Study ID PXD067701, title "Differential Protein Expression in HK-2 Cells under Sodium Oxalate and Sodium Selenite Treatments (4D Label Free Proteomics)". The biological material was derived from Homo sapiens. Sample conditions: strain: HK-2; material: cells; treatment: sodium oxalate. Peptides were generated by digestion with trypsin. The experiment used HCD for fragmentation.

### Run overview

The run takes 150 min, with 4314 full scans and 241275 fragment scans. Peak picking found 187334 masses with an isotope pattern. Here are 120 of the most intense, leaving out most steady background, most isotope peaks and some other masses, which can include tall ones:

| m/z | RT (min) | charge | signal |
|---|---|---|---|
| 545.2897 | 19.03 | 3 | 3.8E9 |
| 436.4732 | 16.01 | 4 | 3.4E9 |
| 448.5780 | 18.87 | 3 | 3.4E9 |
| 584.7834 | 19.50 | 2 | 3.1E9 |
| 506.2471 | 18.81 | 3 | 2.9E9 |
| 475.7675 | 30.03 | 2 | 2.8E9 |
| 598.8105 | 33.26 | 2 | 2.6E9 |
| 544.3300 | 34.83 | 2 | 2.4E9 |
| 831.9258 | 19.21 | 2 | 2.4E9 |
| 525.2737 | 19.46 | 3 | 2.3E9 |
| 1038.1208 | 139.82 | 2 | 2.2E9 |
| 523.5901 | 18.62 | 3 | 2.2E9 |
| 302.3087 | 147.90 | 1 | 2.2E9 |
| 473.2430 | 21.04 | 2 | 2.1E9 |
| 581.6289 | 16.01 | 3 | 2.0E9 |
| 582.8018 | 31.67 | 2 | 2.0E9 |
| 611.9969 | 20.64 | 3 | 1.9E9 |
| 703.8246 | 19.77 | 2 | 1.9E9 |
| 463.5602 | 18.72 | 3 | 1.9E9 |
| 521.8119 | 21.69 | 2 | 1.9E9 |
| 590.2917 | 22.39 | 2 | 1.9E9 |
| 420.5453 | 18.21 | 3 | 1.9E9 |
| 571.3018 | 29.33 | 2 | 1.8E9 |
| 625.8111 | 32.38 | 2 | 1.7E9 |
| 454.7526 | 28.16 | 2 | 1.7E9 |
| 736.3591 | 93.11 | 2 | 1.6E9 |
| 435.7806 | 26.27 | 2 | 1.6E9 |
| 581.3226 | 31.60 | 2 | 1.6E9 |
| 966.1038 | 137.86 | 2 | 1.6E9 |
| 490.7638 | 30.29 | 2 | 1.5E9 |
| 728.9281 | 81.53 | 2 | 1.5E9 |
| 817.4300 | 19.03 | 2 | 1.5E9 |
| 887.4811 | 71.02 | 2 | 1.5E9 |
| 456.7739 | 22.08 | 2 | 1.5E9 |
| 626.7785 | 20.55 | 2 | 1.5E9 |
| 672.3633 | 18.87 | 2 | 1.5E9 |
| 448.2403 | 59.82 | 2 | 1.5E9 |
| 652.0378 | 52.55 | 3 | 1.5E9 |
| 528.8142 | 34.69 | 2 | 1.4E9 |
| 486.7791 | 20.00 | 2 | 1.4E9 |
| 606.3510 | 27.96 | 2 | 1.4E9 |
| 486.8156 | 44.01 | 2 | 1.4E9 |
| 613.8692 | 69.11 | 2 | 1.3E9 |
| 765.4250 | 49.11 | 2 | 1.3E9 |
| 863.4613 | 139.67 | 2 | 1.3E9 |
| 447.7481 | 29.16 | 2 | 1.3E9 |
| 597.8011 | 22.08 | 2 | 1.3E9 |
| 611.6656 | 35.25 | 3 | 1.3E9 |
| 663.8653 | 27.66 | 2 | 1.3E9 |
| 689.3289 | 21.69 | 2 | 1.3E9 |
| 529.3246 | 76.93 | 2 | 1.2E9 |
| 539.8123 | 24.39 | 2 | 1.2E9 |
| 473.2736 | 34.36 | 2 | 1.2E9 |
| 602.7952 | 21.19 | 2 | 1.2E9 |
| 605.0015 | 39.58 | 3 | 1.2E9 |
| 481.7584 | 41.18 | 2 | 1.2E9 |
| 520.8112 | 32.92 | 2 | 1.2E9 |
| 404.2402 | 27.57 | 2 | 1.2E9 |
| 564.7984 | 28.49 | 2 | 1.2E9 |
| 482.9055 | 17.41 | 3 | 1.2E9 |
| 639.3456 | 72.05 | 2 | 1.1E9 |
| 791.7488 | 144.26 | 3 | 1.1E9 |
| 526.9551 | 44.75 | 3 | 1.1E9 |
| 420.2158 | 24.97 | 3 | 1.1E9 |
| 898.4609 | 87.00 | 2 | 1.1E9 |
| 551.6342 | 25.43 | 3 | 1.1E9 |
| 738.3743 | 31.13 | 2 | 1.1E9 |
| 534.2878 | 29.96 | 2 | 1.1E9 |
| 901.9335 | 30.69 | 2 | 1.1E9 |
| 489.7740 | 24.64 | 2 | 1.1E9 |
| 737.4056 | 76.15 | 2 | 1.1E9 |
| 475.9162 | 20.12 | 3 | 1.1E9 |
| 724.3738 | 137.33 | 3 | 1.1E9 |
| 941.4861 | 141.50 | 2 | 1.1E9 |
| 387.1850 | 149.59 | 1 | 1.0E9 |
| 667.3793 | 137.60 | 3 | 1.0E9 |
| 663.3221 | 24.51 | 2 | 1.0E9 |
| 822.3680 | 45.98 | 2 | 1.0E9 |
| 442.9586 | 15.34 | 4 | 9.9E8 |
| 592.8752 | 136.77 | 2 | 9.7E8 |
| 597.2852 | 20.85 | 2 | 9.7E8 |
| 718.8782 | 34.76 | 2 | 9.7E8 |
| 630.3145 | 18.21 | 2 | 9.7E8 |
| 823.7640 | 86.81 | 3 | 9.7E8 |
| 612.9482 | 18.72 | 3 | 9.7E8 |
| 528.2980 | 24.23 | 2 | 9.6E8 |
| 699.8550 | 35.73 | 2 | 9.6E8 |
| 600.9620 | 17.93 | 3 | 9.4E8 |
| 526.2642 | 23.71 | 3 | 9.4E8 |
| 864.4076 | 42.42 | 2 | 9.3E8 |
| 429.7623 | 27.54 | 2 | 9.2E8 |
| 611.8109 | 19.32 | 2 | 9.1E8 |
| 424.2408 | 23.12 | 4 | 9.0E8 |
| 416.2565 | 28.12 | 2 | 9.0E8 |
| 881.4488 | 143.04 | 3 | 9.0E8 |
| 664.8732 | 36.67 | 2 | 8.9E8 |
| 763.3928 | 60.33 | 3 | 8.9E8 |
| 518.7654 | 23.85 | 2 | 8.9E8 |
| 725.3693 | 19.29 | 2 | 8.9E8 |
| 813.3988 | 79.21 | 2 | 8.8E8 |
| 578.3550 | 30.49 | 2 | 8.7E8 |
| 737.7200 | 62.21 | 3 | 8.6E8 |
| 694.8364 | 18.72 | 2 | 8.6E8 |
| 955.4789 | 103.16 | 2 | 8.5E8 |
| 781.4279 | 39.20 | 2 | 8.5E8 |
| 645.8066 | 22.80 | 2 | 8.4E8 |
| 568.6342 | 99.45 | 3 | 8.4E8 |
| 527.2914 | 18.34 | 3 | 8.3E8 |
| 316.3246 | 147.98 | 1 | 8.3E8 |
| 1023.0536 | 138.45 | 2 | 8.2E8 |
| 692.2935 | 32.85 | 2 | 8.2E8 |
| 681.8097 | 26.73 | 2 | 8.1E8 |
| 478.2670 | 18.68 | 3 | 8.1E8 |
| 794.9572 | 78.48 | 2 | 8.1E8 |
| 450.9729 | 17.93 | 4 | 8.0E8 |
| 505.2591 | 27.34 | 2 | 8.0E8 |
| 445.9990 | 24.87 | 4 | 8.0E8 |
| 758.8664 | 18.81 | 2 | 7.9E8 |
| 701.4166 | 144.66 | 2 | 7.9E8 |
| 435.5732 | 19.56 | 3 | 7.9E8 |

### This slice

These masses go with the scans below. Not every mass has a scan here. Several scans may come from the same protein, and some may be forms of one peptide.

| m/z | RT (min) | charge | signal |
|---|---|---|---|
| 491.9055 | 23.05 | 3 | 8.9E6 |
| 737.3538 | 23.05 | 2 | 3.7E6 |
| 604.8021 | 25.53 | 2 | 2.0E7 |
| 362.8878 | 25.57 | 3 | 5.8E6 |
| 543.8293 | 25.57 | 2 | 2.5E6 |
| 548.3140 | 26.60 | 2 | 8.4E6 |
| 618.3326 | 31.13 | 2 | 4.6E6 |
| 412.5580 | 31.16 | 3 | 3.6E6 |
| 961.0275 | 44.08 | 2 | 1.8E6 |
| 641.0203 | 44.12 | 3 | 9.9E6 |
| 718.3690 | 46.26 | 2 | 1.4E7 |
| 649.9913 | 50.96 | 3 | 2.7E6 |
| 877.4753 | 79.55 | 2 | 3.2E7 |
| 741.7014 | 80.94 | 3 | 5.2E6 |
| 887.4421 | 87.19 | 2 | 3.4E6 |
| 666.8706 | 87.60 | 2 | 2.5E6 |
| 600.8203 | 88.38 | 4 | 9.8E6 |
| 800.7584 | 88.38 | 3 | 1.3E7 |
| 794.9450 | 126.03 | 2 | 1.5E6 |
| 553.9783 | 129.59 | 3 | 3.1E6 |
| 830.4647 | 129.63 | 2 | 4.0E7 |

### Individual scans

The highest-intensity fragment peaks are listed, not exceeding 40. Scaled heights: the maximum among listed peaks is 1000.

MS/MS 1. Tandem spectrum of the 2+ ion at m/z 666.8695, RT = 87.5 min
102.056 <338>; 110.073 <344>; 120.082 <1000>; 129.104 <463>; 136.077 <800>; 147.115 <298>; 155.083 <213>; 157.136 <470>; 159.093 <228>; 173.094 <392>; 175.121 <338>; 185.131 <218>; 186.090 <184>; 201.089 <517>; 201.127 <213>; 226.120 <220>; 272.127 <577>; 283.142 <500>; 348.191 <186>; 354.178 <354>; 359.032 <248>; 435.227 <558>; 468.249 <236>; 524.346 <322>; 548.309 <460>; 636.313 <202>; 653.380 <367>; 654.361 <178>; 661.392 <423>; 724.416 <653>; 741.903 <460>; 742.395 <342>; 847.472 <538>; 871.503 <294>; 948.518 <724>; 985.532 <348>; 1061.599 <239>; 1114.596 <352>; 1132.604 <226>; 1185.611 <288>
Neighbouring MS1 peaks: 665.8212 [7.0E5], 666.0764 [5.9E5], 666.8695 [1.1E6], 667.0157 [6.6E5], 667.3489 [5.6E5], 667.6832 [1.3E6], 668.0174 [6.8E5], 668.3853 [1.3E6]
Peak labels: 147.115 y1, 348.191 y3, 435.227 y4, 548.309 y5, 661.392 y6, 847.472 y7, 948.518 y8, 1061.599 y9, 201.089 b2, 272.127 b3, 985.532 b9, 129.104 y1-H2O, 468.249 b5-H2O, 102.056 a1, 173.094 a2, 159.093 imm(W)
Top candidate: EAALTWILSSNK, very high, 99%
Protein: LEM domain-containing protein 2 (LEMD2, Q8NC56)

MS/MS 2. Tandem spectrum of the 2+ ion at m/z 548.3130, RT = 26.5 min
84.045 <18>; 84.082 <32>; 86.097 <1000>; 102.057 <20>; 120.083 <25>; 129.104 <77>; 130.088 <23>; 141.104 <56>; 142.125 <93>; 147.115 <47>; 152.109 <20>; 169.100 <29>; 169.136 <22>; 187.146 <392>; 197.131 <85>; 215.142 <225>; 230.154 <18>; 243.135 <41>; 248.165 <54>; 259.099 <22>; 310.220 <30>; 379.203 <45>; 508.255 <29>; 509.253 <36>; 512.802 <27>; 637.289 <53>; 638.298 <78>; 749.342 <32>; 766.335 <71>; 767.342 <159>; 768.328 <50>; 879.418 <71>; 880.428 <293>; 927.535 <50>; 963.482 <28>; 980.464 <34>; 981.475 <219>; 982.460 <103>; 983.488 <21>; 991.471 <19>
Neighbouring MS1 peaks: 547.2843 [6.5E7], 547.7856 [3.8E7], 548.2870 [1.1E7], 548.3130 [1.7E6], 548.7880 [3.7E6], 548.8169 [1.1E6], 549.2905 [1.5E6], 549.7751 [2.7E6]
Peak labels: none made
Top candidate: none found

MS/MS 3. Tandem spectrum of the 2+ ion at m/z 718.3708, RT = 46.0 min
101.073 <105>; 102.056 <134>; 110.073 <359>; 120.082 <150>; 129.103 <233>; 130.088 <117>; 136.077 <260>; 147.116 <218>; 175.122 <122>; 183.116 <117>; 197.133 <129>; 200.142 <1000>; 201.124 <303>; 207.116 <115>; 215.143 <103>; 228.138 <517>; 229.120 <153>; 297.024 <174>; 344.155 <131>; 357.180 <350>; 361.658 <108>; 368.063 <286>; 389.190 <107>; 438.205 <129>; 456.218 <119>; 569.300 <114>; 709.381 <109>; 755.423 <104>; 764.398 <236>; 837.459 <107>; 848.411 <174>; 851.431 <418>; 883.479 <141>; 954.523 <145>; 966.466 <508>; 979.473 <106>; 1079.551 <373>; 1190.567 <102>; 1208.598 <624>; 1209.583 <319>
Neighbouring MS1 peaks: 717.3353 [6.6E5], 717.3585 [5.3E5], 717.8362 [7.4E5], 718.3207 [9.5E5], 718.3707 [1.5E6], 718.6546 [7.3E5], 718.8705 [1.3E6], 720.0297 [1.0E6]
Peak labels: 175.122 y1, 764.398 y6, 851.431 y7, 966.466 y8, 1079.551 y9, 1208.598 y10, 228.138 b2, 357.180 b3, 1190.567 y10-H2O, 200.142 a2, 183.116 internal IS-H2O, 201.124 internal IS, 229.120 internal ID, 102.056 imm(E), 136.077 imm(Y)
Top candidate: NIEIDSPYEISR, very high, 99%
Protein: Dolichyl-diphosphooligosaccharide--protein glycosyltransferase subunit 1 (RPN1, P04843)

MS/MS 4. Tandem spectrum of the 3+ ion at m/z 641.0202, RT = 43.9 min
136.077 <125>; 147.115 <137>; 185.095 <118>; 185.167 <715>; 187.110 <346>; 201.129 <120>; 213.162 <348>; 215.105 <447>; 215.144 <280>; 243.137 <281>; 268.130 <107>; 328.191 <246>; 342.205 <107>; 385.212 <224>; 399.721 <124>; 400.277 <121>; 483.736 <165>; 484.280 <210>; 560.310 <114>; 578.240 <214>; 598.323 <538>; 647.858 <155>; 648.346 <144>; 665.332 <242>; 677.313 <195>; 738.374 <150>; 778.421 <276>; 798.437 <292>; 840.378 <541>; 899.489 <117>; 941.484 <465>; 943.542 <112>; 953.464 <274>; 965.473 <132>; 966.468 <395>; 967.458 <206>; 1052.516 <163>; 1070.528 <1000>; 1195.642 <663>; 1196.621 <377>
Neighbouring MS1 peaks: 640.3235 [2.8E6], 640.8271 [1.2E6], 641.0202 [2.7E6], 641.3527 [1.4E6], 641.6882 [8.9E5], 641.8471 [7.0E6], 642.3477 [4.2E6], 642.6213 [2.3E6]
Peak labels: 798.437 y6, 399.721 y6^2, 899.489 y7, 1195.642 y10, 598.323 y10^2, 647.858 y11^2, 560.310 y15^3, 243.137 b2, 215.144 a2
Top candidate: IEPSTVVPAQTPWDKPR, high, 90%
Protein: Presequence protease, mitochondrial (PITRM1, Q5JRX3)

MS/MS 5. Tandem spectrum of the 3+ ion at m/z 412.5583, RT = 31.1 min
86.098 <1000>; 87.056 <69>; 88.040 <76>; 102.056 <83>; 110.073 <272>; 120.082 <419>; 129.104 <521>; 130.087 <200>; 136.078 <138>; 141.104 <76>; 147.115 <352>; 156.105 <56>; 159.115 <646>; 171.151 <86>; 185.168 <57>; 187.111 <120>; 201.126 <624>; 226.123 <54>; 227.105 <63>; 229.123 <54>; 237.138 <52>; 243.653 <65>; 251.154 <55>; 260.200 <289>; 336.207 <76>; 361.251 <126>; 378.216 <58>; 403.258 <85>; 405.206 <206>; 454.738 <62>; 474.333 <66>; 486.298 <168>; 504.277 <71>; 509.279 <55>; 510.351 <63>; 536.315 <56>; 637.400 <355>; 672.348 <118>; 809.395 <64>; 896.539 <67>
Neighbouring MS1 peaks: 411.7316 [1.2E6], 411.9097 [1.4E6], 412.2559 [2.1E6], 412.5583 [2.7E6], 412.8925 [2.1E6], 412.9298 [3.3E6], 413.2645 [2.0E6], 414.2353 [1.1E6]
Peak labels: 147.115 y1, 509.279 y4, 672.348 y5, 809.395 y6, 405.206 y6^2, 454.738 y7^2, 504.277 y8^2, 229.123 b2, 129.104 y1-H2O, 130.087 y1-NH3, 88.040 a1, 201.126 a2, 237.138 internal VH, 336.207 internal VVH, 86.098 imm(L/I), 87.056 imm(N), 110.073 imm(H), 120.082 imm(F), 136.078 imm(Y)
Top candidate: DIVVHYTFNK, very high, 99%
Protein: Dolichyl-diphosphooligosaccharide--protein glycosyltransferase subunit 1 (RPN1, P04843)

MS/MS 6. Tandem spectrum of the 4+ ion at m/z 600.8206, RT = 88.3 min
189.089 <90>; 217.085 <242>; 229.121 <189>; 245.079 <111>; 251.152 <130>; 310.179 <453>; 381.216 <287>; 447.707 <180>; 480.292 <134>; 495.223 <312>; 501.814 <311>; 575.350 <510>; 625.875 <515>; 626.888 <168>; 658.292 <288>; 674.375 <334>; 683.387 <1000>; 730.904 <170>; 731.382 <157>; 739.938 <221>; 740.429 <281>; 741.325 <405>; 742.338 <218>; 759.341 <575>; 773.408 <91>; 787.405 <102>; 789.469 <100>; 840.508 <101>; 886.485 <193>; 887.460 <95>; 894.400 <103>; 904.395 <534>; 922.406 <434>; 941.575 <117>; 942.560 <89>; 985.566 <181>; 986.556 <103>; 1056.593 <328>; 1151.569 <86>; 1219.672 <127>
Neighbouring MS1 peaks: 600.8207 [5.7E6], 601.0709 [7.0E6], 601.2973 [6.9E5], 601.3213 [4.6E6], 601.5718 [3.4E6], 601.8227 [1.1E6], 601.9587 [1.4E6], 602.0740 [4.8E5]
Peak labels: 310.179 y2, 381.216 y3, 480.292 y4, 501.814 y9^2, 575.350 y10^2, 625.875 y11^2, 683.387 y12^2, 739.938 y13^2, 245.079 b2, 495.223 b4, 658.292 b5, 759.341 b6, 922.406 b7, 674.375 y12-H2O^2, 741.325 b6-H2O, 904.395 b7-H2O, 217.085 a2, 229.121 internal LD, 251.152 internal LH
Top candidate: DELHYTYLDTFGRPVIVAYK, very high, 99%
Protein: Dolichyl-diphosphooligosaccharide--protein glycosyltransferase subunit 1 (RPN1, P04843)

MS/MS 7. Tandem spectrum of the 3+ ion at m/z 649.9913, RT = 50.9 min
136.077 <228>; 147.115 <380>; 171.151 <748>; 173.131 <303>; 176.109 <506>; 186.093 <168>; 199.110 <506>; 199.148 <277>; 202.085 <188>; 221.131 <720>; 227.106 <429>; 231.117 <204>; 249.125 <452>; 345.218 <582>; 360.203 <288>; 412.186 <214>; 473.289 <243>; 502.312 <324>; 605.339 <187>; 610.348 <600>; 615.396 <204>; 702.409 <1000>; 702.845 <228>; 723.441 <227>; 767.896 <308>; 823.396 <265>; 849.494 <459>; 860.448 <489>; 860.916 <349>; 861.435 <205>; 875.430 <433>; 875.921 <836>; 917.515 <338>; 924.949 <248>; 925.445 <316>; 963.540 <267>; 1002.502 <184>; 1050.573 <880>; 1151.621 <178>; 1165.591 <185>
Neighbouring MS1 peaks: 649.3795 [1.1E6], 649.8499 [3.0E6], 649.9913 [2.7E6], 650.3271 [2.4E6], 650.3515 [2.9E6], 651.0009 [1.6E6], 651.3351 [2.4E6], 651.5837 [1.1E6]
Peak labels: 147.115 y1, 345.218 y3, 605.339 y5, 1002.502 y8, 1165.591 y9, 924.949 y15^2, 199.148 b2, 171.151 a2, 136.077 imm(Y), 925.445 y15^2 M+1
Top candidate: VVFEGNHYFYSPYPTK, high, 85%
Protein: Dolichyl-diphosphooligosaccharide--protein glycosyltransferase subunit 1 (RPN1, P04843)

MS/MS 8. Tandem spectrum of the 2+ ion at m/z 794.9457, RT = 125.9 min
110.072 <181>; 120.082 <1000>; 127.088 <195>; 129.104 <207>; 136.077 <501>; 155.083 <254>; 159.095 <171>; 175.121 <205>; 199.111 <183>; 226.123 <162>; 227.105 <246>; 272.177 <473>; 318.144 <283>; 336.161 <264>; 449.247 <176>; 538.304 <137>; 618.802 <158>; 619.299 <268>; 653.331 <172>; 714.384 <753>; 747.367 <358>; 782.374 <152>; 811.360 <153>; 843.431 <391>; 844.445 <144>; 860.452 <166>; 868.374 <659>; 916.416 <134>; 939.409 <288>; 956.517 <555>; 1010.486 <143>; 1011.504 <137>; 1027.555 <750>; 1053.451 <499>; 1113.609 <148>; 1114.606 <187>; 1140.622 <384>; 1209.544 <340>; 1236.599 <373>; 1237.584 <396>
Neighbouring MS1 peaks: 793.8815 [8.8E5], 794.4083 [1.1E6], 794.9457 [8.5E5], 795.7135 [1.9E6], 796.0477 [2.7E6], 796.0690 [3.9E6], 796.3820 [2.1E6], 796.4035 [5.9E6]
Peak labels: 175.121 y1, 714.384 y6, 843.431 y7, 956.517 y8, 1027.555 y9, 336.161 b3, 449.247 b4, 318.144 b3-H2O, 120.082 imm(F)
Top candidate: TSFLLALEPELEAR, very high, 99%
Protein: Dolichyl-diphosphooligosaccharide--protein glycosyltransferase subunit 1 (RPN1, P04843)

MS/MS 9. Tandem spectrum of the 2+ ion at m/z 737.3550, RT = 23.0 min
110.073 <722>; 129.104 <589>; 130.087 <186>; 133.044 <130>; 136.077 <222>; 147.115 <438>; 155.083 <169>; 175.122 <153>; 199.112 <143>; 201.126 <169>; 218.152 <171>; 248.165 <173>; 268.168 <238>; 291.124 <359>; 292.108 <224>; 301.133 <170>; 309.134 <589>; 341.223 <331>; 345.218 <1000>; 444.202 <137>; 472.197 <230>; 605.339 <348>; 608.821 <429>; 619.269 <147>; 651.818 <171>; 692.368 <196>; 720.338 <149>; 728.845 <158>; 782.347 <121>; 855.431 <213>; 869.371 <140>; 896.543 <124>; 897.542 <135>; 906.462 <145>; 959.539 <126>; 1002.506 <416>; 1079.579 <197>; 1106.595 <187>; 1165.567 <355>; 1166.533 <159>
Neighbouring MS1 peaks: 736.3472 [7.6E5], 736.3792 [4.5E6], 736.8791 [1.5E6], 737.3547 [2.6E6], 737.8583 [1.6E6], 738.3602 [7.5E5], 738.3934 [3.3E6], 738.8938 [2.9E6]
Against scan 7, this peptide measures about 474.26 Da lighter. Shared peaks include that scan's y1, y3, y5, y8 and y9.
Peak labels: 147.115 y1, 248.165 y2, 345.218 y3, 605.339 y5, 692.368 y6, 855.431 y7, 1002.506 y8, 1165.567 y9, 651.818 y10^2, 309.134 b3, 472.197 b4, 619.269 b5, 782.347 b6, 869.371 b7, 129.104 y1-H2O, 130.087 y1-NH3, 291.124 b3-H2O, 292.108 b3-NH3, 444.202 a4, 728.845 precursor-NH3^2, 199.112 internal PT, 301.133 internal HY, 110.073 imm(H), 136.077 imm(Y)
Top candidate: GNHYFYSPYPTK, very high, 99%
Protein: Dolichyl-diphosphooligosaccharide--protein glycosyltransferase subunit 1 (RPN1, P04843)

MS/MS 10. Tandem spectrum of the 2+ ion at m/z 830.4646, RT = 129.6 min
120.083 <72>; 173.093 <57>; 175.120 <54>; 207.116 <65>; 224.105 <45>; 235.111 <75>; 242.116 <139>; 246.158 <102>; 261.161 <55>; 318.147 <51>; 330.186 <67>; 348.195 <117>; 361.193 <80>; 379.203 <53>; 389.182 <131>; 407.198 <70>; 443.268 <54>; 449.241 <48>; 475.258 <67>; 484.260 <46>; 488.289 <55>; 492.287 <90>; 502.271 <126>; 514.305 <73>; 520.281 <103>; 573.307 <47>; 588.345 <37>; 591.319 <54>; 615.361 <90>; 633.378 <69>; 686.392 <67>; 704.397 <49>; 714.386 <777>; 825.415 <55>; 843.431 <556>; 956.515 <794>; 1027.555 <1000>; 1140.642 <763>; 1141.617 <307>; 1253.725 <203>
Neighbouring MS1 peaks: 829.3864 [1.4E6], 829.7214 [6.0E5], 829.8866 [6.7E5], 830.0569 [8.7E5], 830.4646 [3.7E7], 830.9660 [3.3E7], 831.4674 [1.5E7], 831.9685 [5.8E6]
Against scan 8, the neutral mass is about 71.04 Da heavier. Recurring here: that scan's y1, y6, y7, y8 and y9. Moved by the same mass: that scan's b3 to 407.198 (b4 here), b4 to 520.281 (b5 here).
Peak labels: 175.120 y1, 246.158 y2, 488.289 y4, 714.386 y6, 843.431 y7, 956.515 y8, 1027.555 y9, 1140.642 y10, 1253.725 y11, 173.093 b2, 407.198 b4, 520.281 b5, 704.397 b7, 825.415 y7-H2O, 242.116 b3-H2O, 389.182 b4-H2O, 502.271 b5-H2O, 615.361 b6-H2O, 686.392 b7-H2O, 379.203 a4, 492.287 a5, 207.116 internal SF-CO, 235.111 internal SF, 261.161 internal FL, 330.186 internal SFL-H2O, 348.195 internal SFL, 449.241 internal TSFL, 120.083 imm(F)
Top candidate: ATSFLLALEPELEAR, very high, 99%
Protein: Dolichyl-diphosphooligosaccharide--protein glycosyltransferase subunit 1 (RPN1, P04843)

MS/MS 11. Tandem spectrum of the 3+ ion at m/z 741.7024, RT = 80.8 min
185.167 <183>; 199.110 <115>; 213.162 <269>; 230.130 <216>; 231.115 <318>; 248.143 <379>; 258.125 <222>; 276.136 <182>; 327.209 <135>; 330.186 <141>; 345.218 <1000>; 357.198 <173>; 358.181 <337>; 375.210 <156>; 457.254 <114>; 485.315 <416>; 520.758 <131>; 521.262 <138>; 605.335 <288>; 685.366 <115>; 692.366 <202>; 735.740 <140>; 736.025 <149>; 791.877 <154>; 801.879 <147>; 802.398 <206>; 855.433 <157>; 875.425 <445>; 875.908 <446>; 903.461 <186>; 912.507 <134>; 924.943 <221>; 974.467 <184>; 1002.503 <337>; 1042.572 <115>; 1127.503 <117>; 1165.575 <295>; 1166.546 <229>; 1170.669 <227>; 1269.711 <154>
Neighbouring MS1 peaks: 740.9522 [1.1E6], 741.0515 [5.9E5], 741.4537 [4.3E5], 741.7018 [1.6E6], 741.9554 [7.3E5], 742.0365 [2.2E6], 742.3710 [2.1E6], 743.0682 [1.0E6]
Compared with scan 7, this peptide measures about 275.13 Da heavier. Shared peaks include that scan's y3, y5, y8, y9 and y15^2.
Peak labels: 345.218 y3, 605.335 y5, 692.366 y6, 855.433 y7, 1002.503 y8, 1165.575 y9, 801.879 y13^2, 924.943 y15^2, 974.467 y16^2, 276.136 b2, 375.210 b3, 327.209 y3-H2O, 258.125 b2-H2O, 357.198 b3-H2O, 358.181 b3-NH3, 457.254 b4-NH3, 903.461 b8-H2O, 520.758 b9-H2O^2, 248.143 a2, 736.025 precursor-NH3^3, 199.110 internal PT, 521.262 b9-H2O^2 M+1
Top candidate: QFVVFEGNHYFYSPYPTK, very high, 99%
Protein: Dolichyl-diphosphooligosaccharide--protein glycosyltransferase subunit 1 (RPN1, P04843)

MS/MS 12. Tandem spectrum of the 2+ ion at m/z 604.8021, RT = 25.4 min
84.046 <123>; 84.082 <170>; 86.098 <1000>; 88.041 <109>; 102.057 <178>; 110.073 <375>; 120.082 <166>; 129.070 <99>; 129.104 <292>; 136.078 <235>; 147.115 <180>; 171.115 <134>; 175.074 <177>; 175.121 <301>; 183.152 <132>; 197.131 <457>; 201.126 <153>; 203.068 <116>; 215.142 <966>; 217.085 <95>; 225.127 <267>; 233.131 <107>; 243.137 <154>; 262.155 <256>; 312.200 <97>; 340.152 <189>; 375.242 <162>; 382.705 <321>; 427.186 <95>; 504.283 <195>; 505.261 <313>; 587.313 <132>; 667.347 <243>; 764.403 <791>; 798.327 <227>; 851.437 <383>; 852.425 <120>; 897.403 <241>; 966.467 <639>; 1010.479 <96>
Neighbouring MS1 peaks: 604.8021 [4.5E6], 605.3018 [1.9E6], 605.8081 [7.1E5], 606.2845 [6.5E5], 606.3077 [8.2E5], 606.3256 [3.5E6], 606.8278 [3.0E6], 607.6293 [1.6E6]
Relative to scan 3, this peptide measures about 227.14 Da lighter. The peaks in common include scan 3's y1, y6, y7 and y8.
Peak labels: 175.121 y1, 262.155 y2, 375.242 y3, 504.283 y4, 667.347 y5, 764.403 y6, 382.705 y6^2, 851.437 y7, 966.467 y8, 243.137 b2, 225.127 b2-H2O, 340.152 b3-H2O, 427.186 b4-H2O, 102.057 a1, 215.142 a2, 175.074 internal DS-CO, 201.126 internal IS, 203.068 internal DS, 84.046 imm(E-H2O), 86.098 imm(L/I), 88.041 imm(D), 136.078 imm(Y)
Top candidate: EIDSPYEISR, very high, 99%
Protein: Dolichyl-diphosphooligosaccharide--protein glycosyltransferase subunit 1 (RPN1, P04843)

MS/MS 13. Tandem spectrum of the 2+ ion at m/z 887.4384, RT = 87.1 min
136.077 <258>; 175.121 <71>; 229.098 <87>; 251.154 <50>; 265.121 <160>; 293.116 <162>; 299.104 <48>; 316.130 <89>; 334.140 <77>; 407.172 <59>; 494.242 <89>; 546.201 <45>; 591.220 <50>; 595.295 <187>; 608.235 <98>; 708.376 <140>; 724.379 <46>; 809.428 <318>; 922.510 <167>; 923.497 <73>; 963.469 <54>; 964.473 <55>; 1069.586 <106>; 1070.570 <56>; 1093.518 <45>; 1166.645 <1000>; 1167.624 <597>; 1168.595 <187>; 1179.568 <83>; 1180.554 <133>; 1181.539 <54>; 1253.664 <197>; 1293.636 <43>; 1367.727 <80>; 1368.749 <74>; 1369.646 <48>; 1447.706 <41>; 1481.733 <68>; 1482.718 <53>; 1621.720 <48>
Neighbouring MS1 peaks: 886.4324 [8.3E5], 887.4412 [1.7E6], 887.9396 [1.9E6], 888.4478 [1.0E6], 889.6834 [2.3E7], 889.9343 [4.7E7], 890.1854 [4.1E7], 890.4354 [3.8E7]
Peak labels: 175.121 y1, 494.242 y4, 595.295 y5, 708.376 y6, 809.428 y7, 922.510 y8, 1069.586 y9, 1166.645 y10, 1253.664 y11, 1367.727 y12, 1481.733 y13, 293.116 b2, 608.235 b5, 1179.568 b10, 591.220 b5-NH3, 265.121 a2, 316.130 internal NNS, 136.077 imm(Y)
Top candidate: YENNSPFLTITSMTR, very high, 99%
Protein: Dolichyl-diphosphooligosaccharide--protein glycosyltransferase subunit 1 (RPN1, P04843)

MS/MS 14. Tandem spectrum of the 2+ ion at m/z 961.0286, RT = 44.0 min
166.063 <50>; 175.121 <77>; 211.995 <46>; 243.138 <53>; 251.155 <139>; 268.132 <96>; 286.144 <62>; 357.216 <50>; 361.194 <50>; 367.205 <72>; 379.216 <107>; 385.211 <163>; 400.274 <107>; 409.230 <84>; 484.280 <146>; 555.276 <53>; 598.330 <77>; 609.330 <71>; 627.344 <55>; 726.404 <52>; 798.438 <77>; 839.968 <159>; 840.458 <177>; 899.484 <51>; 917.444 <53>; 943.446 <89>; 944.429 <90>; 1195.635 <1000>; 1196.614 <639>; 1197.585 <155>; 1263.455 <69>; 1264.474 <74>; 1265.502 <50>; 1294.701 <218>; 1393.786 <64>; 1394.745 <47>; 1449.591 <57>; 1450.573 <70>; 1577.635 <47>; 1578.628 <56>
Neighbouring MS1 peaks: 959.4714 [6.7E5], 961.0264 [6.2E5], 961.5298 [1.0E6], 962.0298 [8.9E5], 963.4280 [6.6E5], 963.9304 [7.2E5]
Same neutral mass as scan 4, at another charge and at about the same time. The peaks in common include scan 4's b2, y6, y7, y10 and y10^2.
Peak labels: 175.121 y1, 400.274 y3, 798.438 y6, 899.484 y7, 1195.635 y10, 598.330 y10^2, 1294.701 y11, 1393.786 y12, 839.968 y15^2, 243.138 b2, 627.344 b6, 726.404 b7, 609.330 b6-H2O, 268.132 internal PST-H2O, 286.144 internal PST, 385.211 internal PSTV, 484.280 internal PSTVV
Top candidate: IEPSTVVPAQTPWDKPR, very high, 99%
Protein: Presequence protease, mitochondrial (PITRM1, Q5JRX3)

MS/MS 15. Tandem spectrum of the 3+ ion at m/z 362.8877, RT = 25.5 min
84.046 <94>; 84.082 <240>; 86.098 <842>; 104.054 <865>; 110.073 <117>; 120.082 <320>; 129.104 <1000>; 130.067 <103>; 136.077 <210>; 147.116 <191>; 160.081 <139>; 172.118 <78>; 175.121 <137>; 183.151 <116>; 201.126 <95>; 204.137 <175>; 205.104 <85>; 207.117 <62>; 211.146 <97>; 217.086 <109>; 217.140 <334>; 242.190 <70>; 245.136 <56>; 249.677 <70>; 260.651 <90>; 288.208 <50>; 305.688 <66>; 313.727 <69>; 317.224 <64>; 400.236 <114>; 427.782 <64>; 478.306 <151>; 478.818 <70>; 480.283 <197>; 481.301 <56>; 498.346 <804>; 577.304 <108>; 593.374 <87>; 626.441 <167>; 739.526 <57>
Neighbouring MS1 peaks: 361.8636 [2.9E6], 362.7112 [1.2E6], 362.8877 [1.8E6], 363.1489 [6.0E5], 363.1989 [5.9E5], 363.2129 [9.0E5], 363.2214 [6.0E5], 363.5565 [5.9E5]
Peak labels: 175.121 y1, 288.208 y2, 498.346 y4, 249.677 y4^2, 626.441 y5, 313.727 y5^2, 739.526 y6, 427.782 y7^2, 478.306 y8^2, 205.104 a2, 183.151 internal PI-CO, 211.146 internal PI, 217.086 internal TD, 242.190 internal IK, 84.082 imm(K-NH3), 86.098 imm(L/I), 104.054 imm(M)
Top candidate: MTDIKPILR, very high, 99%
Protein: Presequence protease, mitochondrial (PITRM1, Q5JRX3)

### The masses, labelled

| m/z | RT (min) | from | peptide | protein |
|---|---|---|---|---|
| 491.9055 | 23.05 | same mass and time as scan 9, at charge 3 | GNHYFYSPYPTK | RPN1 |
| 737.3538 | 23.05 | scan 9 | GNHYFYSPYPTK | RPN1 |
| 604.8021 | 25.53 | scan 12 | EIDSPYEISR | RPN1 |
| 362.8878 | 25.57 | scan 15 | MTDIKPILR | PITRM1 |
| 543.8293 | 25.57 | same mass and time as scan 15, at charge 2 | MTDIKPILR | PITRM1 |
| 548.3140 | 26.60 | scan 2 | unknown | - |
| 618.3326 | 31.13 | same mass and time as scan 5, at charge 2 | DIVVHYTFNK | RPN1 |
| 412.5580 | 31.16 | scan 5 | DIVVHYTFNK | RPN1 |
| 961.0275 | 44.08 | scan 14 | IEPSTVVPAQTPWDKPR | PITRM1 |
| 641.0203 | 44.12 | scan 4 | IEPSTVVPAQTPWDKPR | PITRM1 |
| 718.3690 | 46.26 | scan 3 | NIEIDSPYEISR | RPN1 |
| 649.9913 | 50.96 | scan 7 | VVFEGNHYFYSPYPTK | RPN1 |
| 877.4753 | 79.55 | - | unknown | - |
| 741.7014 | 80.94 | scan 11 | QFVVFEGNHYFYSPYPTK | RPN1 |
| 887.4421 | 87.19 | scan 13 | YENNSPFLTITSMTR | RPN1 |
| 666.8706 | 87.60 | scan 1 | EAALTWILSSNK | LEMD2 |
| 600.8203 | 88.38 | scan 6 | DELHYTYLDTFGRPVIVAYK | RPN1 |
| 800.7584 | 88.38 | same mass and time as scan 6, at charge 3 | DELHYTYLDTFGRPVIVAYK | RPN1 |
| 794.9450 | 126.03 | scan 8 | TSFLLALEPELEAR | RPN1 |
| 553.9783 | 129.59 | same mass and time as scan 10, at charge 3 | ATSFLLALEPELEAR | RPN1 |
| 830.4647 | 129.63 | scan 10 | ATSFLLALEPELEAR | RPN1 |

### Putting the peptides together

- Scans 3, 5, 6, 7, 8, 9, 10, 11, 12 and 13: 10 peptides of Dolichyl-diphosphooligosaccharide--protein glycosyltransferase subunit 1 (RPN1, P04843). These scans cover residues 66-80, 152-169, 218-232, 380-391, 394-413 and 423-432 of its 607 residues.
- Scans 4, 14 and 15: 2 peptides of Presequence protease, mitochondrial (PITRM1, Q5JRX3). These scans cover residues 291-307 and 755-763 of its 1037 residues.